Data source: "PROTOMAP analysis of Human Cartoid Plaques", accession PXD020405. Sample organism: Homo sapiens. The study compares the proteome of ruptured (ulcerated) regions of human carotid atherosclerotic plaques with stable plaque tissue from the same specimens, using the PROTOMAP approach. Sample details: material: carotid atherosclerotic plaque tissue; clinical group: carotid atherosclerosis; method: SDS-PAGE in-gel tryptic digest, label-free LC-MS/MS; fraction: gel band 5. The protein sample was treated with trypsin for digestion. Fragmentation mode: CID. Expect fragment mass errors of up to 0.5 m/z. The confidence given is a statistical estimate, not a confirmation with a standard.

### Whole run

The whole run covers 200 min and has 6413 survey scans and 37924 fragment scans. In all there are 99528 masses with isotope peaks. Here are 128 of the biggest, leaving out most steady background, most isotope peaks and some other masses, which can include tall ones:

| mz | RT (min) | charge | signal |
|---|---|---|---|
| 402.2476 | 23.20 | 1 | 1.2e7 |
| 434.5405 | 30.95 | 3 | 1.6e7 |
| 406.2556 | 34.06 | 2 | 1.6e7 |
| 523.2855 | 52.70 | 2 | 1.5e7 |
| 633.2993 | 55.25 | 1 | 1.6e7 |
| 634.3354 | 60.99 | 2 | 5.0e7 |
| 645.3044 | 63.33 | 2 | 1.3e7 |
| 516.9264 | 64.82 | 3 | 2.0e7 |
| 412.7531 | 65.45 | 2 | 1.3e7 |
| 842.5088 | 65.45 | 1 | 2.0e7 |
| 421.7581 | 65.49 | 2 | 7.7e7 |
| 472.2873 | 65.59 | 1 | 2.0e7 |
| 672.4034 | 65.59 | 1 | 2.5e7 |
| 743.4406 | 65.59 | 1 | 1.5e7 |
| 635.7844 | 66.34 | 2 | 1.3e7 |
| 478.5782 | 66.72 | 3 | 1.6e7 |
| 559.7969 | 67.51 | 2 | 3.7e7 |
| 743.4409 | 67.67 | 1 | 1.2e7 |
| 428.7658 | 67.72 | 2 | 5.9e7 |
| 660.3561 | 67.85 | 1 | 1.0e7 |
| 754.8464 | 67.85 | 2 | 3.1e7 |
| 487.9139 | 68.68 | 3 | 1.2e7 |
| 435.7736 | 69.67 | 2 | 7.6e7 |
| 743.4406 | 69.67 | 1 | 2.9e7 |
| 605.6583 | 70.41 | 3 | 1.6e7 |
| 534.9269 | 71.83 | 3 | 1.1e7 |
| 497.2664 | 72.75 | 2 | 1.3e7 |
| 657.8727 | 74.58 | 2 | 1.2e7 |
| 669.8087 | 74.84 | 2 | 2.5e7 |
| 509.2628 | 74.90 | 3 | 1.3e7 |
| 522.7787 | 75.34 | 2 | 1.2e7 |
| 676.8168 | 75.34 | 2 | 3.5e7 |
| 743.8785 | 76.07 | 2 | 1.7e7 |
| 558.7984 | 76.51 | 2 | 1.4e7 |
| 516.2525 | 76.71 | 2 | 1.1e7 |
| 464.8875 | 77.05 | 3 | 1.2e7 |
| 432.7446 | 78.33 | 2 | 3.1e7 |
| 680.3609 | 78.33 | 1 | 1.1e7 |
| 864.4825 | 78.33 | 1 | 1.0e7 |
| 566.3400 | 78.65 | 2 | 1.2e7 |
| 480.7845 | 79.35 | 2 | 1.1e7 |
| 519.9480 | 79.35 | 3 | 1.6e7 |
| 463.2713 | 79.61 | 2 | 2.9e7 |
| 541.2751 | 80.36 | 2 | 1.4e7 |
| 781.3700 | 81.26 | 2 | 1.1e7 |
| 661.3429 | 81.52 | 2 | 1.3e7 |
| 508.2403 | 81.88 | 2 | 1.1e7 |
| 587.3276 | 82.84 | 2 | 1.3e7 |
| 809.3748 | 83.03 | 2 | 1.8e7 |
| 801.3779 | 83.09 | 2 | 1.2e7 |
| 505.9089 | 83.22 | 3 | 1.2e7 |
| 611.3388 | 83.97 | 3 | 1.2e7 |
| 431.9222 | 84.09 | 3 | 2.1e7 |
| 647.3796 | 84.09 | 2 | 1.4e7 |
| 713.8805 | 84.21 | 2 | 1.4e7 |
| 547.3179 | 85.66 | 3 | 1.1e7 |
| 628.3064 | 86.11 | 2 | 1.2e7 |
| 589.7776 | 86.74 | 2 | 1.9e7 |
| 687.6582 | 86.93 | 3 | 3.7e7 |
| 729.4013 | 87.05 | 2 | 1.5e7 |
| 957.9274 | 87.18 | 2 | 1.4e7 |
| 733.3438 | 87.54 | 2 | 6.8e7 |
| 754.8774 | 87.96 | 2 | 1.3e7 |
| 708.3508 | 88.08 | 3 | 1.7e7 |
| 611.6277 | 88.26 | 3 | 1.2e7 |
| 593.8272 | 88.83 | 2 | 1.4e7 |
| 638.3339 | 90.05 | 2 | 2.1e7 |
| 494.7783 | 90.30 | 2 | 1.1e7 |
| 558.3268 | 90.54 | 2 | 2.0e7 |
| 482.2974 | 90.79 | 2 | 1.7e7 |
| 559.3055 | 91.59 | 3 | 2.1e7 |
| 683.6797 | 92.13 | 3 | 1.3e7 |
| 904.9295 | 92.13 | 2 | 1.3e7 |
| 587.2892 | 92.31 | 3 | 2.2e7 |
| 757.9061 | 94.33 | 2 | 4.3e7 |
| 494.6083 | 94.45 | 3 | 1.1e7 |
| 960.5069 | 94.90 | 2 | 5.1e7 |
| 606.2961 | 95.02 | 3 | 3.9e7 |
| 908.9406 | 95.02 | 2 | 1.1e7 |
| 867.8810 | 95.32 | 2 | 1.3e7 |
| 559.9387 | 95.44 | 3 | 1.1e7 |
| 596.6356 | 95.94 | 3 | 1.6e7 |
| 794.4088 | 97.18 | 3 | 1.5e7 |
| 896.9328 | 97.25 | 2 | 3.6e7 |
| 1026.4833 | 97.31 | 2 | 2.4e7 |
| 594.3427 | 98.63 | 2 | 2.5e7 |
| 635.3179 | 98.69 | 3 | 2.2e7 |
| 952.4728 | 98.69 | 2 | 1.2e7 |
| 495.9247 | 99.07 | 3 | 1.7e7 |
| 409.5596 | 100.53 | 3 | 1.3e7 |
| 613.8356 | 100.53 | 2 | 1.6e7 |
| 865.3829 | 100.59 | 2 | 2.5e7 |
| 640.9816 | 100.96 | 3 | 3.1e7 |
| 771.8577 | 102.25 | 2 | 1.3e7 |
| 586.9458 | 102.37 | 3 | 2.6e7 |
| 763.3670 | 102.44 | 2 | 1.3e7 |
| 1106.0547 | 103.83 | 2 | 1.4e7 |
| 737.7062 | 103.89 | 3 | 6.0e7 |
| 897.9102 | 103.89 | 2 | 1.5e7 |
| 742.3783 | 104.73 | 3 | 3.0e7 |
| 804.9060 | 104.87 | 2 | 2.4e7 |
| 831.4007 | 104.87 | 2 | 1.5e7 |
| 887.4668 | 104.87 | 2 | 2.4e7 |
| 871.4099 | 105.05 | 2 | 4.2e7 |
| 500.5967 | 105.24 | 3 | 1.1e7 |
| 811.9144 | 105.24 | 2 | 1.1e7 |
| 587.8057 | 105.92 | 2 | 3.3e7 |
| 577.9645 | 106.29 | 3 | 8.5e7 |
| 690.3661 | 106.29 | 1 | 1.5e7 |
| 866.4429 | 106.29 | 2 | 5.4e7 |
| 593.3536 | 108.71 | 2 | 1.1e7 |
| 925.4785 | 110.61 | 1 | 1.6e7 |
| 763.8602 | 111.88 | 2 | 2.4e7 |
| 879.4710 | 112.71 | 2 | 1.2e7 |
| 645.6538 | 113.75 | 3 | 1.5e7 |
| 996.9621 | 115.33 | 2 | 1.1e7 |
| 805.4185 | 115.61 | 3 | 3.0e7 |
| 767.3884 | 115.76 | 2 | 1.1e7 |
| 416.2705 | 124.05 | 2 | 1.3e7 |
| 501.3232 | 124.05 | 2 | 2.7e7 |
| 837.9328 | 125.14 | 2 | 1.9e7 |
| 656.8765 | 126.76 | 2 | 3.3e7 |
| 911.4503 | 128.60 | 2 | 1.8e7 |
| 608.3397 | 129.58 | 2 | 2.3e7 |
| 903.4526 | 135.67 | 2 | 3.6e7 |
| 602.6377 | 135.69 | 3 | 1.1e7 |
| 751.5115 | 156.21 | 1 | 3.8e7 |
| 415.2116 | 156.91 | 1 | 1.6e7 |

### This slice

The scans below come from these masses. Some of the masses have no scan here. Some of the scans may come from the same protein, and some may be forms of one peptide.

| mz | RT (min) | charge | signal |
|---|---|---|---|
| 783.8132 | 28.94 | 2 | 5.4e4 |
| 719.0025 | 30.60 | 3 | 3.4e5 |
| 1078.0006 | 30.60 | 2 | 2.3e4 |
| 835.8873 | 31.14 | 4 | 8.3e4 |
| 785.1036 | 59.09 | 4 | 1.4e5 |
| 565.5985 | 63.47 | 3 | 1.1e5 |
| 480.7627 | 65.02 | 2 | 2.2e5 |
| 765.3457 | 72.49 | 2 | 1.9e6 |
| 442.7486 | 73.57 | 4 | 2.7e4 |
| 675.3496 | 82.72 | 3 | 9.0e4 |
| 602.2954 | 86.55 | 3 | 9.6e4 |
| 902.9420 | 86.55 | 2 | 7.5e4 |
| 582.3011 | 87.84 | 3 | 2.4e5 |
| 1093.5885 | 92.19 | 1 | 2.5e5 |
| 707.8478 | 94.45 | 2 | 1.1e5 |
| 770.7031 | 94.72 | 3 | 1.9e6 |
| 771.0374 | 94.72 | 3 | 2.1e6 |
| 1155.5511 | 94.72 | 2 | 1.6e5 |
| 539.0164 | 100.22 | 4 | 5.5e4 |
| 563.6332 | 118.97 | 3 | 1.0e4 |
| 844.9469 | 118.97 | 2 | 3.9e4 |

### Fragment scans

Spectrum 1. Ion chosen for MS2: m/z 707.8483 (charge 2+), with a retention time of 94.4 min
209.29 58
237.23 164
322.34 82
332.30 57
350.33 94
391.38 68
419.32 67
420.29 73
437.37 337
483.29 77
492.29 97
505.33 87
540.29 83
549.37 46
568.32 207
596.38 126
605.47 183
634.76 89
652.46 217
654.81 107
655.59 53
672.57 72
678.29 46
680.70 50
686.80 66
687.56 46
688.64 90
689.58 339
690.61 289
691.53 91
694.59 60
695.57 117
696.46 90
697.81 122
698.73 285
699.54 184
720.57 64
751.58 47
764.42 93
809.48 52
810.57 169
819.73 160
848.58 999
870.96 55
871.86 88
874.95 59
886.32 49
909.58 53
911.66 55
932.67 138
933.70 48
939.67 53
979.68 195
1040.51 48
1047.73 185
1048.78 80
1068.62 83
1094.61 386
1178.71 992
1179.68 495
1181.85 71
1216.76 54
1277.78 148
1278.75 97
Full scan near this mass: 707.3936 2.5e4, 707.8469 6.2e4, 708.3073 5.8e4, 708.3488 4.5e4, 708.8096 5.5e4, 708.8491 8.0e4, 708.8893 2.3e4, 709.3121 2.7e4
Interpretation: unidentified

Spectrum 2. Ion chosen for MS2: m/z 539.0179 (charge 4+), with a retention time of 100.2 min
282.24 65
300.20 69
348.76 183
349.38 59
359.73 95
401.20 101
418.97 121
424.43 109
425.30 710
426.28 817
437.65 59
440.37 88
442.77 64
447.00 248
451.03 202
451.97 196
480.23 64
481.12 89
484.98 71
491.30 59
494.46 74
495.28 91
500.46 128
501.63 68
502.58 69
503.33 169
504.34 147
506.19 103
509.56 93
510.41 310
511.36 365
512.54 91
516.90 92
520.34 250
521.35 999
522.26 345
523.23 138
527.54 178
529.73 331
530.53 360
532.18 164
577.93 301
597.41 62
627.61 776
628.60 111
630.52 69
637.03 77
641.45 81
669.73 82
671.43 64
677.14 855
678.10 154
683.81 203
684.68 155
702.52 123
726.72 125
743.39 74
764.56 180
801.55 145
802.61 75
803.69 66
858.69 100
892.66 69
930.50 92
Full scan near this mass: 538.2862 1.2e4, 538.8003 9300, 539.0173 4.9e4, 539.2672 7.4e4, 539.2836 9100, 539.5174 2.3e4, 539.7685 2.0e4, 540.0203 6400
Interpretation: TPEVTC[+71.0371]VVVDVSHEDPEVK [0.30]
Source protein: Immunoglobulin gamma-1 heavy chain (P0DOX5) (or a close relative), if the peptide is right
Matched peaks:
677.14  y12(2+)
627.61  y11(2+)
577.93  y10(2+)
520.34  y9(2+)
801.55  b7
500.46  b9(2+)
726.72  y13(2+)
802.61  b7 13C
300.20  a3
491.30  b9-H2O(2+)

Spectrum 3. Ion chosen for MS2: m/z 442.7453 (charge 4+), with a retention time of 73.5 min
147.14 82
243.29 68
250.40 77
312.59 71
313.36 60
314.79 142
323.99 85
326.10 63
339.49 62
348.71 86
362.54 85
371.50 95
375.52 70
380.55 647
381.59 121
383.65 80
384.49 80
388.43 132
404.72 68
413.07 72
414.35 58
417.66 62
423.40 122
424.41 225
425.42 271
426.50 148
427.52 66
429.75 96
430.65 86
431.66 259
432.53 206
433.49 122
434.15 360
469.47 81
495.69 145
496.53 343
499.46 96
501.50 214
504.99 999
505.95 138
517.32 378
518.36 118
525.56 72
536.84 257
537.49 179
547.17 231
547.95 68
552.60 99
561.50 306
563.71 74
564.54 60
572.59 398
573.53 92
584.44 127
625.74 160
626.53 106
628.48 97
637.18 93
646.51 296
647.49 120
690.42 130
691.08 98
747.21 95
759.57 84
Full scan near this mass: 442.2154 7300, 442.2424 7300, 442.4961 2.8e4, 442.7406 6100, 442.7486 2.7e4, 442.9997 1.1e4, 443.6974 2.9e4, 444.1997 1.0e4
Interpretation: [-17.0265]-QKQQEAALELEELKK [0.99]
Source protein: Caldesmon (CALD1, Q05682)
Matched peaks:
380.55  y6(2+)
572.59  y10(2+)
517.32  y4
496.53  b4 or b9-H2O(2+)
646.51  y5
536.84  y9(2+)
501.50  y8(2+)
388.43  y3
647.49  y5 13C
518.36  y4 13C
691.08  b12(2+)
499.46  y4-H2O
637.18  y11(2+)
323.99  y5(2+)
759.57  y6
147.14  y1

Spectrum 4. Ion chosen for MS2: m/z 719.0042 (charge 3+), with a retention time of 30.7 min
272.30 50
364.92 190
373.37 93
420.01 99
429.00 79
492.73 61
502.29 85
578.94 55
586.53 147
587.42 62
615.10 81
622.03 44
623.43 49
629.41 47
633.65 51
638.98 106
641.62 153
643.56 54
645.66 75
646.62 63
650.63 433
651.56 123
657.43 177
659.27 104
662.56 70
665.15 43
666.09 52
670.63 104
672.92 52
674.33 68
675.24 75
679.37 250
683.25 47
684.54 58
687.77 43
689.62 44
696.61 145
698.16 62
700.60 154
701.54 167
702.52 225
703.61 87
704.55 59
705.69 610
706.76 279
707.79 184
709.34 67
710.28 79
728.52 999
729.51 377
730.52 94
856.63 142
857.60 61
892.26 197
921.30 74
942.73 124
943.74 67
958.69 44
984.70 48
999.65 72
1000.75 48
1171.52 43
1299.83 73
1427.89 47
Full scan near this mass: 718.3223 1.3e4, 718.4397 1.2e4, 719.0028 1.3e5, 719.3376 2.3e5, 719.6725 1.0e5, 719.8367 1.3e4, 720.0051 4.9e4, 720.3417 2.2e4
Interpretation: VSQGSKDPAEGDGAQPEETPR [0.99]
Source protein: Neutral alpha-glucosidase AB (GANAB, Q14697)
Matched peaks:
728.52  y6
705.69  b15-H2O(2+)
650.63  b14(2+)
729.51  y6 13C
702.52  b7
892.26  b18(2+)
364.92  y6(2+)
657.43  y19(3+)
641.62  b14-H2O(2+)
586.53  b12(2+)
856.63  y7
942.73  b19(2+)
373.37  y3
703.61  b7 13C
502.29  y4
615.10  b13(2+)
429.00  y7(2+)
921.30  y18(2+)
1299.83  b14
999.65  b10
857.60  y7 13C
684.54  b7-H2O
578.94  y11(2+)
643.56  y12(2+)
272.30  y2
1000.75  b10 13C
984.70  y9
1427.89  b15
1171.52  b12

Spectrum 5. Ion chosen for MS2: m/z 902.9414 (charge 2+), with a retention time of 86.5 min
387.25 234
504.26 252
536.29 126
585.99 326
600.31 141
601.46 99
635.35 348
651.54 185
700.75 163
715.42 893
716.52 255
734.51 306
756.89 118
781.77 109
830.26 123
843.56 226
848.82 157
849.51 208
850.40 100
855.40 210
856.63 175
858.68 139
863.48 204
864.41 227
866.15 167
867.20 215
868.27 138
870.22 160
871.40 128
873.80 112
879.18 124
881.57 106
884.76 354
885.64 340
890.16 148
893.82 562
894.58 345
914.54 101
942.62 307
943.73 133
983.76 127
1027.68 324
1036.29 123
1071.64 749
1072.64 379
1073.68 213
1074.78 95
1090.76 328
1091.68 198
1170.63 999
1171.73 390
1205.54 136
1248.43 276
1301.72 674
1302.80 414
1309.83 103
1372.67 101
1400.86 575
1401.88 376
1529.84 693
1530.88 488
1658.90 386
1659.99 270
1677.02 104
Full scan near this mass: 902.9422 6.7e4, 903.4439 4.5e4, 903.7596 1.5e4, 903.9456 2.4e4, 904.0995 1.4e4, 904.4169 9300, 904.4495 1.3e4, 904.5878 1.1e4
Interpretation: RGSIGEN[+0.9840]QVEVMVEEK [0.98]
Source protein: Caldesmon (CALD1, Q05682)
Matched peaks:
1170.63  b11
715.42  b7
1071.64  b10
1529.84  b14
1301.72  b12
1400.86  b13
893.82  precursor-H2O(2+)
1530.88  b14 13C
1302.80  b12 13C
1171.73  b11 13C
1658.90  b15
1072.64  b10 13C
1401.88  b13 13C
635.35  y5
1090.76  y9
585.99  b11(2+)
942.62  b9
734.51  y6
1659.99  b15 13C
504.26  y4
387.25  y3-H2O
843.56  b8
863.48  y7
1091.68  y9 13C
651.54  b12(2+)
600.31  b6
1205.54  y10
943.73  b9 13C
914.54  a9

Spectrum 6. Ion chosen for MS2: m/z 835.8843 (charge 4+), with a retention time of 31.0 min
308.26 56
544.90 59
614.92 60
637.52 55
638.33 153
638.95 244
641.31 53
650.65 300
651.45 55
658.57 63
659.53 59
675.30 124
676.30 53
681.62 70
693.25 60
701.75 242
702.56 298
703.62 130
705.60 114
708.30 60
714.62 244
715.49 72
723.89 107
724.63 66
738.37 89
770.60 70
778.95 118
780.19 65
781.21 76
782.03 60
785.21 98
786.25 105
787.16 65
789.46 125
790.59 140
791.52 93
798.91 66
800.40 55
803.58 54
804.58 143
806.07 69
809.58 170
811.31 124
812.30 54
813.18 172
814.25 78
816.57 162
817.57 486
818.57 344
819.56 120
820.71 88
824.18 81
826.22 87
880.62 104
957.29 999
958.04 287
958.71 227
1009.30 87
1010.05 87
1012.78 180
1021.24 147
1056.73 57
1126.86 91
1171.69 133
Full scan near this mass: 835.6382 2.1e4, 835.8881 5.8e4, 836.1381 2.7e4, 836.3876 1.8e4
Interpretation: VSQGSKDPAEGDGAQPEETPRDGDKPEETQ[+0.9840]GK [0.45] or VSQGSKDPAEGDGAQPEETPRDGDKPEETQGK picked at isotope +1 [0.10]
Source protein: Neutral alpha-glucosidase AB (GANAB, Q14697), if the peptide is right
Matched peaks for the first candidate:
957.29  y17(2+)
650.65  b14(2+)
702.56  b7
638.95  y17(3+)
714.62  b15(2+)
1012.78  y18-H2O(2+)
1171.69  b12 or y22(2+)
703.62  b7 13C
789.46  y7
1126.86  b22(2+)
614.92  b13(2+)
1056.73  b11

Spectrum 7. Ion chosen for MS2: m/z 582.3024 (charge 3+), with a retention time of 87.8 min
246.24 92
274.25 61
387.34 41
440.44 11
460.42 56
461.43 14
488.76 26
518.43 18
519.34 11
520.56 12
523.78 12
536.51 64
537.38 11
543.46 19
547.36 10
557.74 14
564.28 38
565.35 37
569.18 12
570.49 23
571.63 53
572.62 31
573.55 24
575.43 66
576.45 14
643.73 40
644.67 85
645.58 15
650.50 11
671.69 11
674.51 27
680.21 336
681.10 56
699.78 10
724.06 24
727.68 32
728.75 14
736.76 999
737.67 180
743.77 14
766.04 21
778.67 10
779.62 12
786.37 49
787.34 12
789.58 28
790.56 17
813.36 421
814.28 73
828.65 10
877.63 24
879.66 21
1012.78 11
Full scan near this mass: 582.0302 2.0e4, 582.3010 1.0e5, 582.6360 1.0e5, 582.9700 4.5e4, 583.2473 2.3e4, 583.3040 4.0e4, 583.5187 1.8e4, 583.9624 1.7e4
Interpretation: C[+71.0371]VIALQEKDVDGLDR [0.75]
Source protein: Catenin alpha-1 (CTNNA1, P35221), if the peptide is right
Matched peaks:
736.76  y13(2+)
680.21  y12(2+)
246.24  a2
644.67  y11(2+)
575.43  y5
536.51  b9(2+)
274.25  b2
460.42  y4
387.34  b3
643.73  b11(2+)
727.68  y13-H2O(2+)
789.58  y7
674.51  y6
790.56  y7 13C
461.43  y4 13C
576.45  y5 13C

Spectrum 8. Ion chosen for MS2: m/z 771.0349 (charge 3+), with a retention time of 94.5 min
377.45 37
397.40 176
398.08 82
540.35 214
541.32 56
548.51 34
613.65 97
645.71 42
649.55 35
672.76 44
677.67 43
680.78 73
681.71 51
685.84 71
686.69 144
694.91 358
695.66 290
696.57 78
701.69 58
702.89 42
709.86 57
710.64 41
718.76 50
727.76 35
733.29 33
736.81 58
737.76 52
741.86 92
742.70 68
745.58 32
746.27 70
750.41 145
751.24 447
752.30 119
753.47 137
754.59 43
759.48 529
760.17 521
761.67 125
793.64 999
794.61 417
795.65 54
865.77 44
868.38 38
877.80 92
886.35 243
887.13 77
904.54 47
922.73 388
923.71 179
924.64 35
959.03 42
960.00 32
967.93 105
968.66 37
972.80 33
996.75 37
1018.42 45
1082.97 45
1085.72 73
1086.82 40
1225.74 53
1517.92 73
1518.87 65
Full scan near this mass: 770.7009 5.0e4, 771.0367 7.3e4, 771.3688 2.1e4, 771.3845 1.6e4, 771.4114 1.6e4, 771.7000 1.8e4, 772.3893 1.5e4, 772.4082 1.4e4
Interpretation: VIHVVTSEMDN[+0.9840]YEPGVYTEK [0.80] or VIHVVTSEMDNYEPGVYTEK picked at isotope +1 [0.05]
Source protein: Catenin alpha-1 (CTNNA1, P35221)
Matched peaks for the first candidate:
793.64  y7
759.48  b13(2+)
751.24  b13-H2O(2+)
794.61  y7 13C
922.73  y8
695.66  b12(2+)
886.35  b16(2+)
540.35  y4
923.71  y8 13C
397.40  y7(2+)
686.69  b12-H2O(2+)
967.93  b17(2+)
877.80  b16-H2O(2+)
1085.72  y9
541.32  y4 13C
904.54  y8-H2O
865.77  b8
1086.82  y9 13C
996.75  b9
377.45  y3
649.55  b6
548.51  b5

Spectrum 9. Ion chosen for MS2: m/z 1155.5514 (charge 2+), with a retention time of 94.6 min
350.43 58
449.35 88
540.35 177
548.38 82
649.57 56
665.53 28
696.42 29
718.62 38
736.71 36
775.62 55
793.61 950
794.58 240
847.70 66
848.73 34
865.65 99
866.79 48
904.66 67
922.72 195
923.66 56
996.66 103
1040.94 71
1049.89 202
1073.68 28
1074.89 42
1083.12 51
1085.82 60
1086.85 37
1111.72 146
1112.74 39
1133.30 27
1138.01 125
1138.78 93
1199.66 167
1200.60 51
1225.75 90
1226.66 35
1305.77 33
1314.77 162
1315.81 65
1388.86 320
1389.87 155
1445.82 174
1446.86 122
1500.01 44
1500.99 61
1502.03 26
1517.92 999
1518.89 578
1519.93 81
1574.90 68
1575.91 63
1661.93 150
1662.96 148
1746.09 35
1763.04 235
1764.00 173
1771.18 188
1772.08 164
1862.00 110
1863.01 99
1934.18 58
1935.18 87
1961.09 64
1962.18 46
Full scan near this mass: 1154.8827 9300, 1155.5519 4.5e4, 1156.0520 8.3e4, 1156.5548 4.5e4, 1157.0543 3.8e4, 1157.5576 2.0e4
Interpretation: VIHVVTSEMDNYEPGVYTEK [0.99]
Source protein: Catenin alpha-1 (CTNNA1, P35221)
Matched peaks:
1517.92  b13
793.61  y7
1518.89  b13 13C
1388.86  b12
794.58  y7 13C
1763.04  y15
1049.89  y18(2+)
922.72  y8
1771.18  b16
540.35  y4
1445.82  y12
1764.00  y15 13C
1199.66  y10
1772.08  b16 13C
1314.77  y11
1389.87  b12 13C
1661.93  y14
1662.96  y14 13C
1111.72  b10
1446.86  y12 13C
1862.00  y16
996.66  b9
865.65  b8
1863.01  y16 13C
1225.75  b11
449.35  b4
548.38  b5
1574.90  y13
904.66  y8-H2O
847.70  b8-H2O
1315.81  y11 13C
1961.09  y17
1575.91  y13 13C
1500.99  b13-NH3
1085.82  y9
1934.18  b17
350.43  b3
923.66  y8 13C
649.57  b6
775.62  y7-H2O
1200.60  y10 13C
866.79  b8 13C
1962.18  y17 13C
1500.01  b13-H2O
1112.74  b10 13C
718.62  b7-H2O
1086.85  y9 13C
736.71  b7
1226.66  b11 13C
848.73  b8-H2O 13C
696.42  y6
1502.03  b13-NH3 13C

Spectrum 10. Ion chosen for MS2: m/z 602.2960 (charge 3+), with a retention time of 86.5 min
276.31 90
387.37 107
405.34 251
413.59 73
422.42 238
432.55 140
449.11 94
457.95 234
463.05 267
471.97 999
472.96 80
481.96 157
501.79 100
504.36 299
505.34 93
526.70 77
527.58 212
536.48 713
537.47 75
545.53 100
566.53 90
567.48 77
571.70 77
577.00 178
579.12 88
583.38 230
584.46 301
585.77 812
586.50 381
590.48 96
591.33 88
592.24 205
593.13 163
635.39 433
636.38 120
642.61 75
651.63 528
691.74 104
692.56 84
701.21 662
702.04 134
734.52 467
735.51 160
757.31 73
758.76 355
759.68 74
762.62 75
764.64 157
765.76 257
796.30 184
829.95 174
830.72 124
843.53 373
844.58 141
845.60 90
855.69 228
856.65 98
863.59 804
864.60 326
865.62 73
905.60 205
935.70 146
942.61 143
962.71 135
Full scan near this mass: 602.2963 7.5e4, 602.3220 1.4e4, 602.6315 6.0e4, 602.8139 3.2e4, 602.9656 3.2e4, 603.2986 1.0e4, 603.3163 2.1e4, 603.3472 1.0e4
Same neutral mass as scan 5, in a different charge state and at about the same time. Recurring here: that scan's b8, b9, b11(2+), b12(2+), y4, y5, y6 and y7.
Interpretation: RGSIGEN[+0.9840]QVEVMVEEK [0.65] or RGSIGENQ[+0.9840]VEVMVEEK [0.25]
Source protein: Caldesmon (CALD1, Q05682)
Matched peaks for the first candidate:
471.97  b9(2+)
585.77  b11(2+)
863.59  y7
536.48  b10(2+)
701.21  b13(2+)
651.63  b12(2+)
734.52  y6
635.39  y5
843.53  b8
864.60  y7 13C
504.36  y4
463.05  b9-H2O(2+)
765.76  b14(2+)
405.34  y3
422.42  b8(2+)
583.38  b6-NH3
577.00  b11-H2O(2+)
829.95  b15(2+)
735.51  y6 13C
481.96  y8(2+)
942.61  b9
844.58  b8 13C
432.55  y7(2+)
962.71  y8
636.38  y5 13C
505.34  y4 13C
276.31  y2
642.61  b12-H2O(2+)

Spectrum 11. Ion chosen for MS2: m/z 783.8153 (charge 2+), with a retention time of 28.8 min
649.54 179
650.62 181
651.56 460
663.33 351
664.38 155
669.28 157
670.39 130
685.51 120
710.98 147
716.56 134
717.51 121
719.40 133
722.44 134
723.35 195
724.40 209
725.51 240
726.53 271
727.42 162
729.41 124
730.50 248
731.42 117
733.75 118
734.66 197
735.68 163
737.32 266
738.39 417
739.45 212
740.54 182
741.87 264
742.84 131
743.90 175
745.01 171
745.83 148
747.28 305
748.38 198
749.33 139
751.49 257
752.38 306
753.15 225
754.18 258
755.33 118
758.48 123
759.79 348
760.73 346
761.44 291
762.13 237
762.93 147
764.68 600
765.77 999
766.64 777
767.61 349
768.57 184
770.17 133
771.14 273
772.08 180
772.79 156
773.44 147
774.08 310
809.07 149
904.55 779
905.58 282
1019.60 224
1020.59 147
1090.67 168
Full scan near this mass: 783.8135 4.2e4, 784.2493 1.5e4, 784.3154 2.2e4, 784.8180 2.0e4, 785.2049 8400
Interpretation: no peptide assigned

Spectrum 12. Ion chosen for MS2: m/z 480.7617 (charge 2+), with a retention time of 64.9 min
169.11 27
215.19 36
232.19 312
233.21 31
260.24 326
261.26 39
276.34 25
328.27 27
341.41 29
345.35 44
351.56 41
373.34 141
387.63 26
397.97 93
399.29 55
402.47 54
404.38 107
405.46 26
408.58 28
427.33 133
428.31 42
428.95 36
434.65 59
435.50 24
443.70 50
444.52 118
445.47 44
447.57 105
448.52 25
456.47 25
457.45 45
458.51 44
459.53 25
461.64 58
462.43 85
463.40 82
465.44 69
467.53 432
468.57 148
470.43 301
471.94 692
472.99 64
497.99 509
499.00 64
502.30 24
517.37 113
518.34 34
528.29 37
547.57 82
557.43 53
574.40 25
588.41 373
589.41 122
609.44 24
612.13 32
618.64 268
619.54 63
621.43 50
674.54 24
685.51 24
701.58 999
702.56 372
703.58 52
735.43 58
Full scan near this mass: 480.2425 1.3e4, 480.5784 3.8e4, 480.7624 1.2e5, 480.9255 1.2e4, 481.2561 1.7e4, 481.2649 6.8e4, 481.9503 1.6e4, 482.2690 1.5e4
Interpretation: C[+57.0215]VIALQEK [0.98]
Source protein: Catenin alpha-1 (CTNNA1, P35221)
Matched peaks:
701.58  y6
471.94  precursor-H2O(2+)
588.41  y5
702.56  y6 13C
260.24  b2
232.19  a2
373.34  b3
589.41  y5 13C
517.37  y4
404.38  y3
557.43  b5
345.35  a3
518.34  y4 13C
405.46  y3 13C
276.34  y2
685.51  b6

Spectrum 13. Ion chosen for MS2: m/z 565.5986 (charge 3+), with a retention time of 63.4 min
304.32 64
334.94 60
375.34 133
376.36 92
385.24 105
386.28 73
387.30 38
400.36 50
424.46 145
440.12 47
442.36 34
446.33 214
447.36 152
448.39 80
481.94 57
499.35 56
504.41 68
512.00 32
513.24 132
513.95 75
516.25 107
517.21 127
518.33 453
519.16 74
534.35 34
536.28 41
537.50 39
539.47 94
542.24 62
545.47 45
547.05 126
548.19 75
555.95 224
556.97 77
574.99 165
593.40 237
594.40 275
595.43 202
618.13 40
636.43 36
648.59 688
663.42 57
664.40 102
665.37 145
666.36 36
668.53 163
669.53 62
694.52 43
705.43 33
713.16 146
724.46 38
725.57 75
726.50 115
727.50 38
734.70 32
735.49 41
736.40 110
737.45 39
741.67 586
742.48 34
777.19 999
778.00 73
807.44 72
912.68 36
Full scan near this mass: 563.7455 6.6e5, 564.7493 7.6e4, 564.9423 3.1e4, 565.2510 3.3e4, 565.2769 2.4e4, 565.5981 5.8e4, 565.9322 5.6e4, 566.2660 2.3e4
Interpretation: AAAGEFADD[+14.0157]PC[+57.0215]SSVKR [0.40] or AAAGEFADDPC[+57.0215]SSVK[+14.0157]R [0.25] or AAAGEFAD[+14.0157]DPC[+57.0215]SSVKR [0.10] or AAAGEFADDPC[+57.0215]SSVKR[+14.0157] [0.10]
Source protein: Catenin alpha-1 (CTNNA1, P35221)
Matched peaks for the first candidate:
777.19  y14(2+)
648.59  y11(2+)
741.67  y13(2+)
518.33  y14(3+)
574.99  y10(2+)
713.16  y12(2+)
736.40  y6
385.24  y3-NH3
539.47  y9(2+)
481.94  y8(2+)
737.45  y6 13C

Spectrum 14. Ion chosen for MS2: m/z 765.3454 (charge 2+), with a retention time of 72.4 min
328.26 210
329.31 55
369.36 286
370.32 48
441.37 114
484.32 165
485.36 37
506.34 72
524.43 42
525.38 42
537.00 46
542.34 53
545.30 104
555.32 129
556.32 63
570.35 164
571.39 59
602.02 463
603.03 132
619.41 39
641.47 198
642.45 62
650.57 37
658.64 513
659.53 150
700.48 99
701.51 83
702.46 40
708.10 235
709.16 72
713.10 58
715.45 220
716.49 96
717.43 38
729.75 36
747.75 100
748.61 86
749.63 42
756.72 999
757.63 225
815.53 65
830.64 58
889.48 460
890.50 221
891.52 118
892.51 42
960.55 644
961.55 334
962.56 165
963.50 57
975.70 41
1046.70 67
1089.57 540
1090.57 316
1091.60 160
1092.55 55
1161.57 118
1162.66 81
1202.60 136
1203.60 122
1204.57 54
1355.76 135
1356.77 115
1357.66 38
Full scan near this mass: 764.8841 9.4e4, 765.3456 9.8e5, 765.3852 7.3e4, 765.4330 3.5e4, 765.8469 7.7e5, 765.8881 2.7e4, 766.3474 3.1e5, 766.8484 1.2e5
Interpretation: unassigned

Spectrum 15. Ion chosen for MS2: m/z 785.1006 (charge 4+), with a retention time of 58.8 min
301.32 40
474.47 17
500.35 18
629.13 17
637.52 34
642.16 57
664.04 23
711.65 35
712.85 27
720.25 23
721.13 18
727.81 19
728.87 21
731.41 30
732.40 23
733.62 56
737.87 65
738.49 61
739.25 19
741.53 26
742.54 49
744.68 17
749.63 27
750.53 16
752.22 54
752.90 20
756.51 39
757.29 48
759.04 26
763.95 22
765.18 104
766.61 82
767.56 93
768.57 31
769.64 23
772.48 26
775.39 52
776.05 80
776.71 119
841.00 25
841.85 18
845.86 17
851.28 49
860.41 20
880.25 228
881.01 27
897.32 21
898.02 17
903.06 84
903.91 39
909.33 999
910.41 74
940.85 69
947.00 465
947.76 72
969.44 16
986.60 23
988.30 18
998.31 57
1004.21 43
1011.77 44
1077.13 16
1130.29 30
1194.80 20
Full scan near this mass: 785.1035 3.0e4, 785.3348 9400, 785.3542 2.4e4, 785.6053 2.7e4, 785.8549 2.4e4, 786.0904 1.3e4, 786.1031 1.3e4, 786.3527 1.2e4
Interpretation: N[+0.9840]GQISSEEPKQEEEREQGSDEISHHEK [0.45]
Source protein: Caldesmon (CALD1, Q05682), if the peptide is right
Matched peaks:
909.33  b24(3+)
776.71  y13(2+)
765.18  y19(3+)
767.56  y13-H2O(2+)
841.00  y14(2+)

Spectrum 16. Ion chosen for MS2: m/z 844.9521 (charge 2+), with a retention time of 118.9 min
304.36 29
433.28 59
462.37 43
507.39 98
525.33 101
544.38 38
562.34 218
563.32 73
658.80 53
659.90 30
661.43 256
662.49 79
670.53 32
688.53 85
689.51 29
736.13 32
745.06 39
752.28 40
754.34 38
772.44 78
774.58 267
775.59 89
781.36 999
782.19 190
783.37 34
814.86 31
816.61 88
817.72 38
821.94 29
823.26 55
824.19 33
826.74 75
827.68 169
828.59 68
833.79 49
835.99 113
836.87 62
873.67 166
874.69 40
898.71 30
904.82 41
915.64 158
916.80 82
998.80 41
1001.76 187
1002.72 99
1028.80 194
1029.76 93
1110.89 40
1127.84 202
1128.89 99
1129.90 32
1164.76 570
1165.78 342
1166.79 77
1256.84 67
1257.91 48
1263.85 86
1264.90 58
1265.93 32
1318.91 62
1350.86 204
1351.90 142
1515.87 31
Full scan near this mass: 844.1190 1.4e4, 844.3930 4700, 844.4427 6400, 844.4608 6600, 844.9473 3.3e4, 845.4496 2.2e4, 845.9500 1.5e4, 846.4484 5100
Interpretation: GAPISVYQVIVEEER [0.90]
Source protein: Receptor-type tyrosine-protein phosphatase U (PTPRU, Q92729)
Matched peaks:
781.36  y13(2+)
1164.76  y9
1165.78  y9 13C
774.58  y6
661.43  y5
562.34  y4
1350.86  y11
1127.84  b11
1028.80  b10
1001.76  y8
873.67  y7
915.64  b9
1351.90  y11 13C
835.99  precursor-H2O(2+)
525.33  b6
1002.72  y8 13C
1128.89  b11 13C
507.39  b6-H2O
1029.76  b10 13C
775.59  y6 13C
816.61  b8
1263.85  y10
688.53  b7
916.80  b9 13C
662.49  y5 13C
563.32  y4 13C
1256.84  b12
433.28  y3
1264.90  y10 13C
1257.91  b12 13C
874.69  y7 13C
1110.89  b11-NH3
544.38  y4-H2O
817.72  b8 13C
670.53  b7-H2O
898.71  b9-NH3
689.51  b7 13C
304.36  y2

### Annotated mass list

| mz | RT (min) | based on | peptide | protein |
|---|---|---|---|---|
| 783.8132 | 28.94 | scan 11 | unassigned | - |
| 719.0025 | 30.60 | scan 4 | VSQGSKDPAEGDGAQPEETPR | GANAB |
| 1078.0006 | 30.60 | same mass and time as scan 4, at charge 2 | VSQGSKDPAEGDGAQPEETPR | GANAB |
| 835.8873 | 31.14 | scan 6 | VSQGSKDPAEGDGAQPEETPRDGDKPEETQ[+0.9840]GK (only a guess) | GANAB, if the peptide is right |
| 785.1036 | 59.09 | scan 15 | N[+0.9840]GQISSEEPKQEEEREQGSDEISHHEK (only a guess) | CALD1, if the peptide is right |
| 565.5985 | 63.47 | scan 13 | AAAGEFADD[+14.0157]PC[+57.0215]SSVKR (site uncertain) | CTNNA1 |
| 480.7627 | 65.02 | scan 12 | C[+57.0215]VIALQEK | CTNNA1 |
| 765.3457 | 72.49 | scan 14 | unassigned | - |
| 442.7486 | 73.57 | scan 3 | [-17.0265]-QKQQEAALELEELKK | CALD1 |
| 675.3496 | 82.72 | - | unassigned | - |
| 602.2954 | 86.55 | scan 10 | RGSIGEN[+0.9840]QVEVMVEEK (site uncertain) | CALD1 |
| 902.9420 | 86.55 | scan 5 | RGSIGEN[+0.9840]QVEVMVEEK | CALD1 |
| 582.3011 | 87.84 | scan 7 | C[+71.0371]VIALQEKDVDGLDR (uncertain) | CTNNA1, if the peptide is right |
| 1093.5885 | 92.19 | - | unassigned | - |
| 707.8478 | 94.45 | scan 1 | unassigned | - |
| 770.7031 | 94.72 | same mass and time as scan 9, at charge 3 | VIHVVTSEMDNYEPGVYTEK | CTNNA1 |
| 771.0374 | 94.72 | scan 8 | VIHVVTSEMDN[+0.9840]YEPGVYTEK (uncertain) | CTNNA1 |
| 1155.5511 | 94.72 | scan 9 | VIHVVTSEMDNYEPGVYTEK | CTNNA1 |
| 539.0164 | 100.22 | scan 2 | TPEVTC[+71.0371]VVVDVSHEDPEVK (only a guess) | Immunoglobulin gamma-1 heavy chain (P0DOX5) (or a close relative), if the peptide is right |
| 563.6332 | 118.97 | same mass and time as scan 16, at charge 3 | GAPISVYQVIVEEER | PTPRU |
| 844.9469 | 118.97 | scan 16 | GAPISVYQVIVEEER | PTPRU |

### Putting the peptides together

- Scans 3, 5 and 10: 2 peptides of Caldesmon (CALD1, Q05682). These scans cover residues 200-215 and 556-570 of its 793 residues. Scan 15 may belong here too.
- Scans 8, 9, 12 and 13: 3 peptides of Catenin alpha-1 (CTNNA1, P35221). These scans cover residues 106-121, 526-533 and 552-571 of its 906 residues. Scan 7 may belong here too.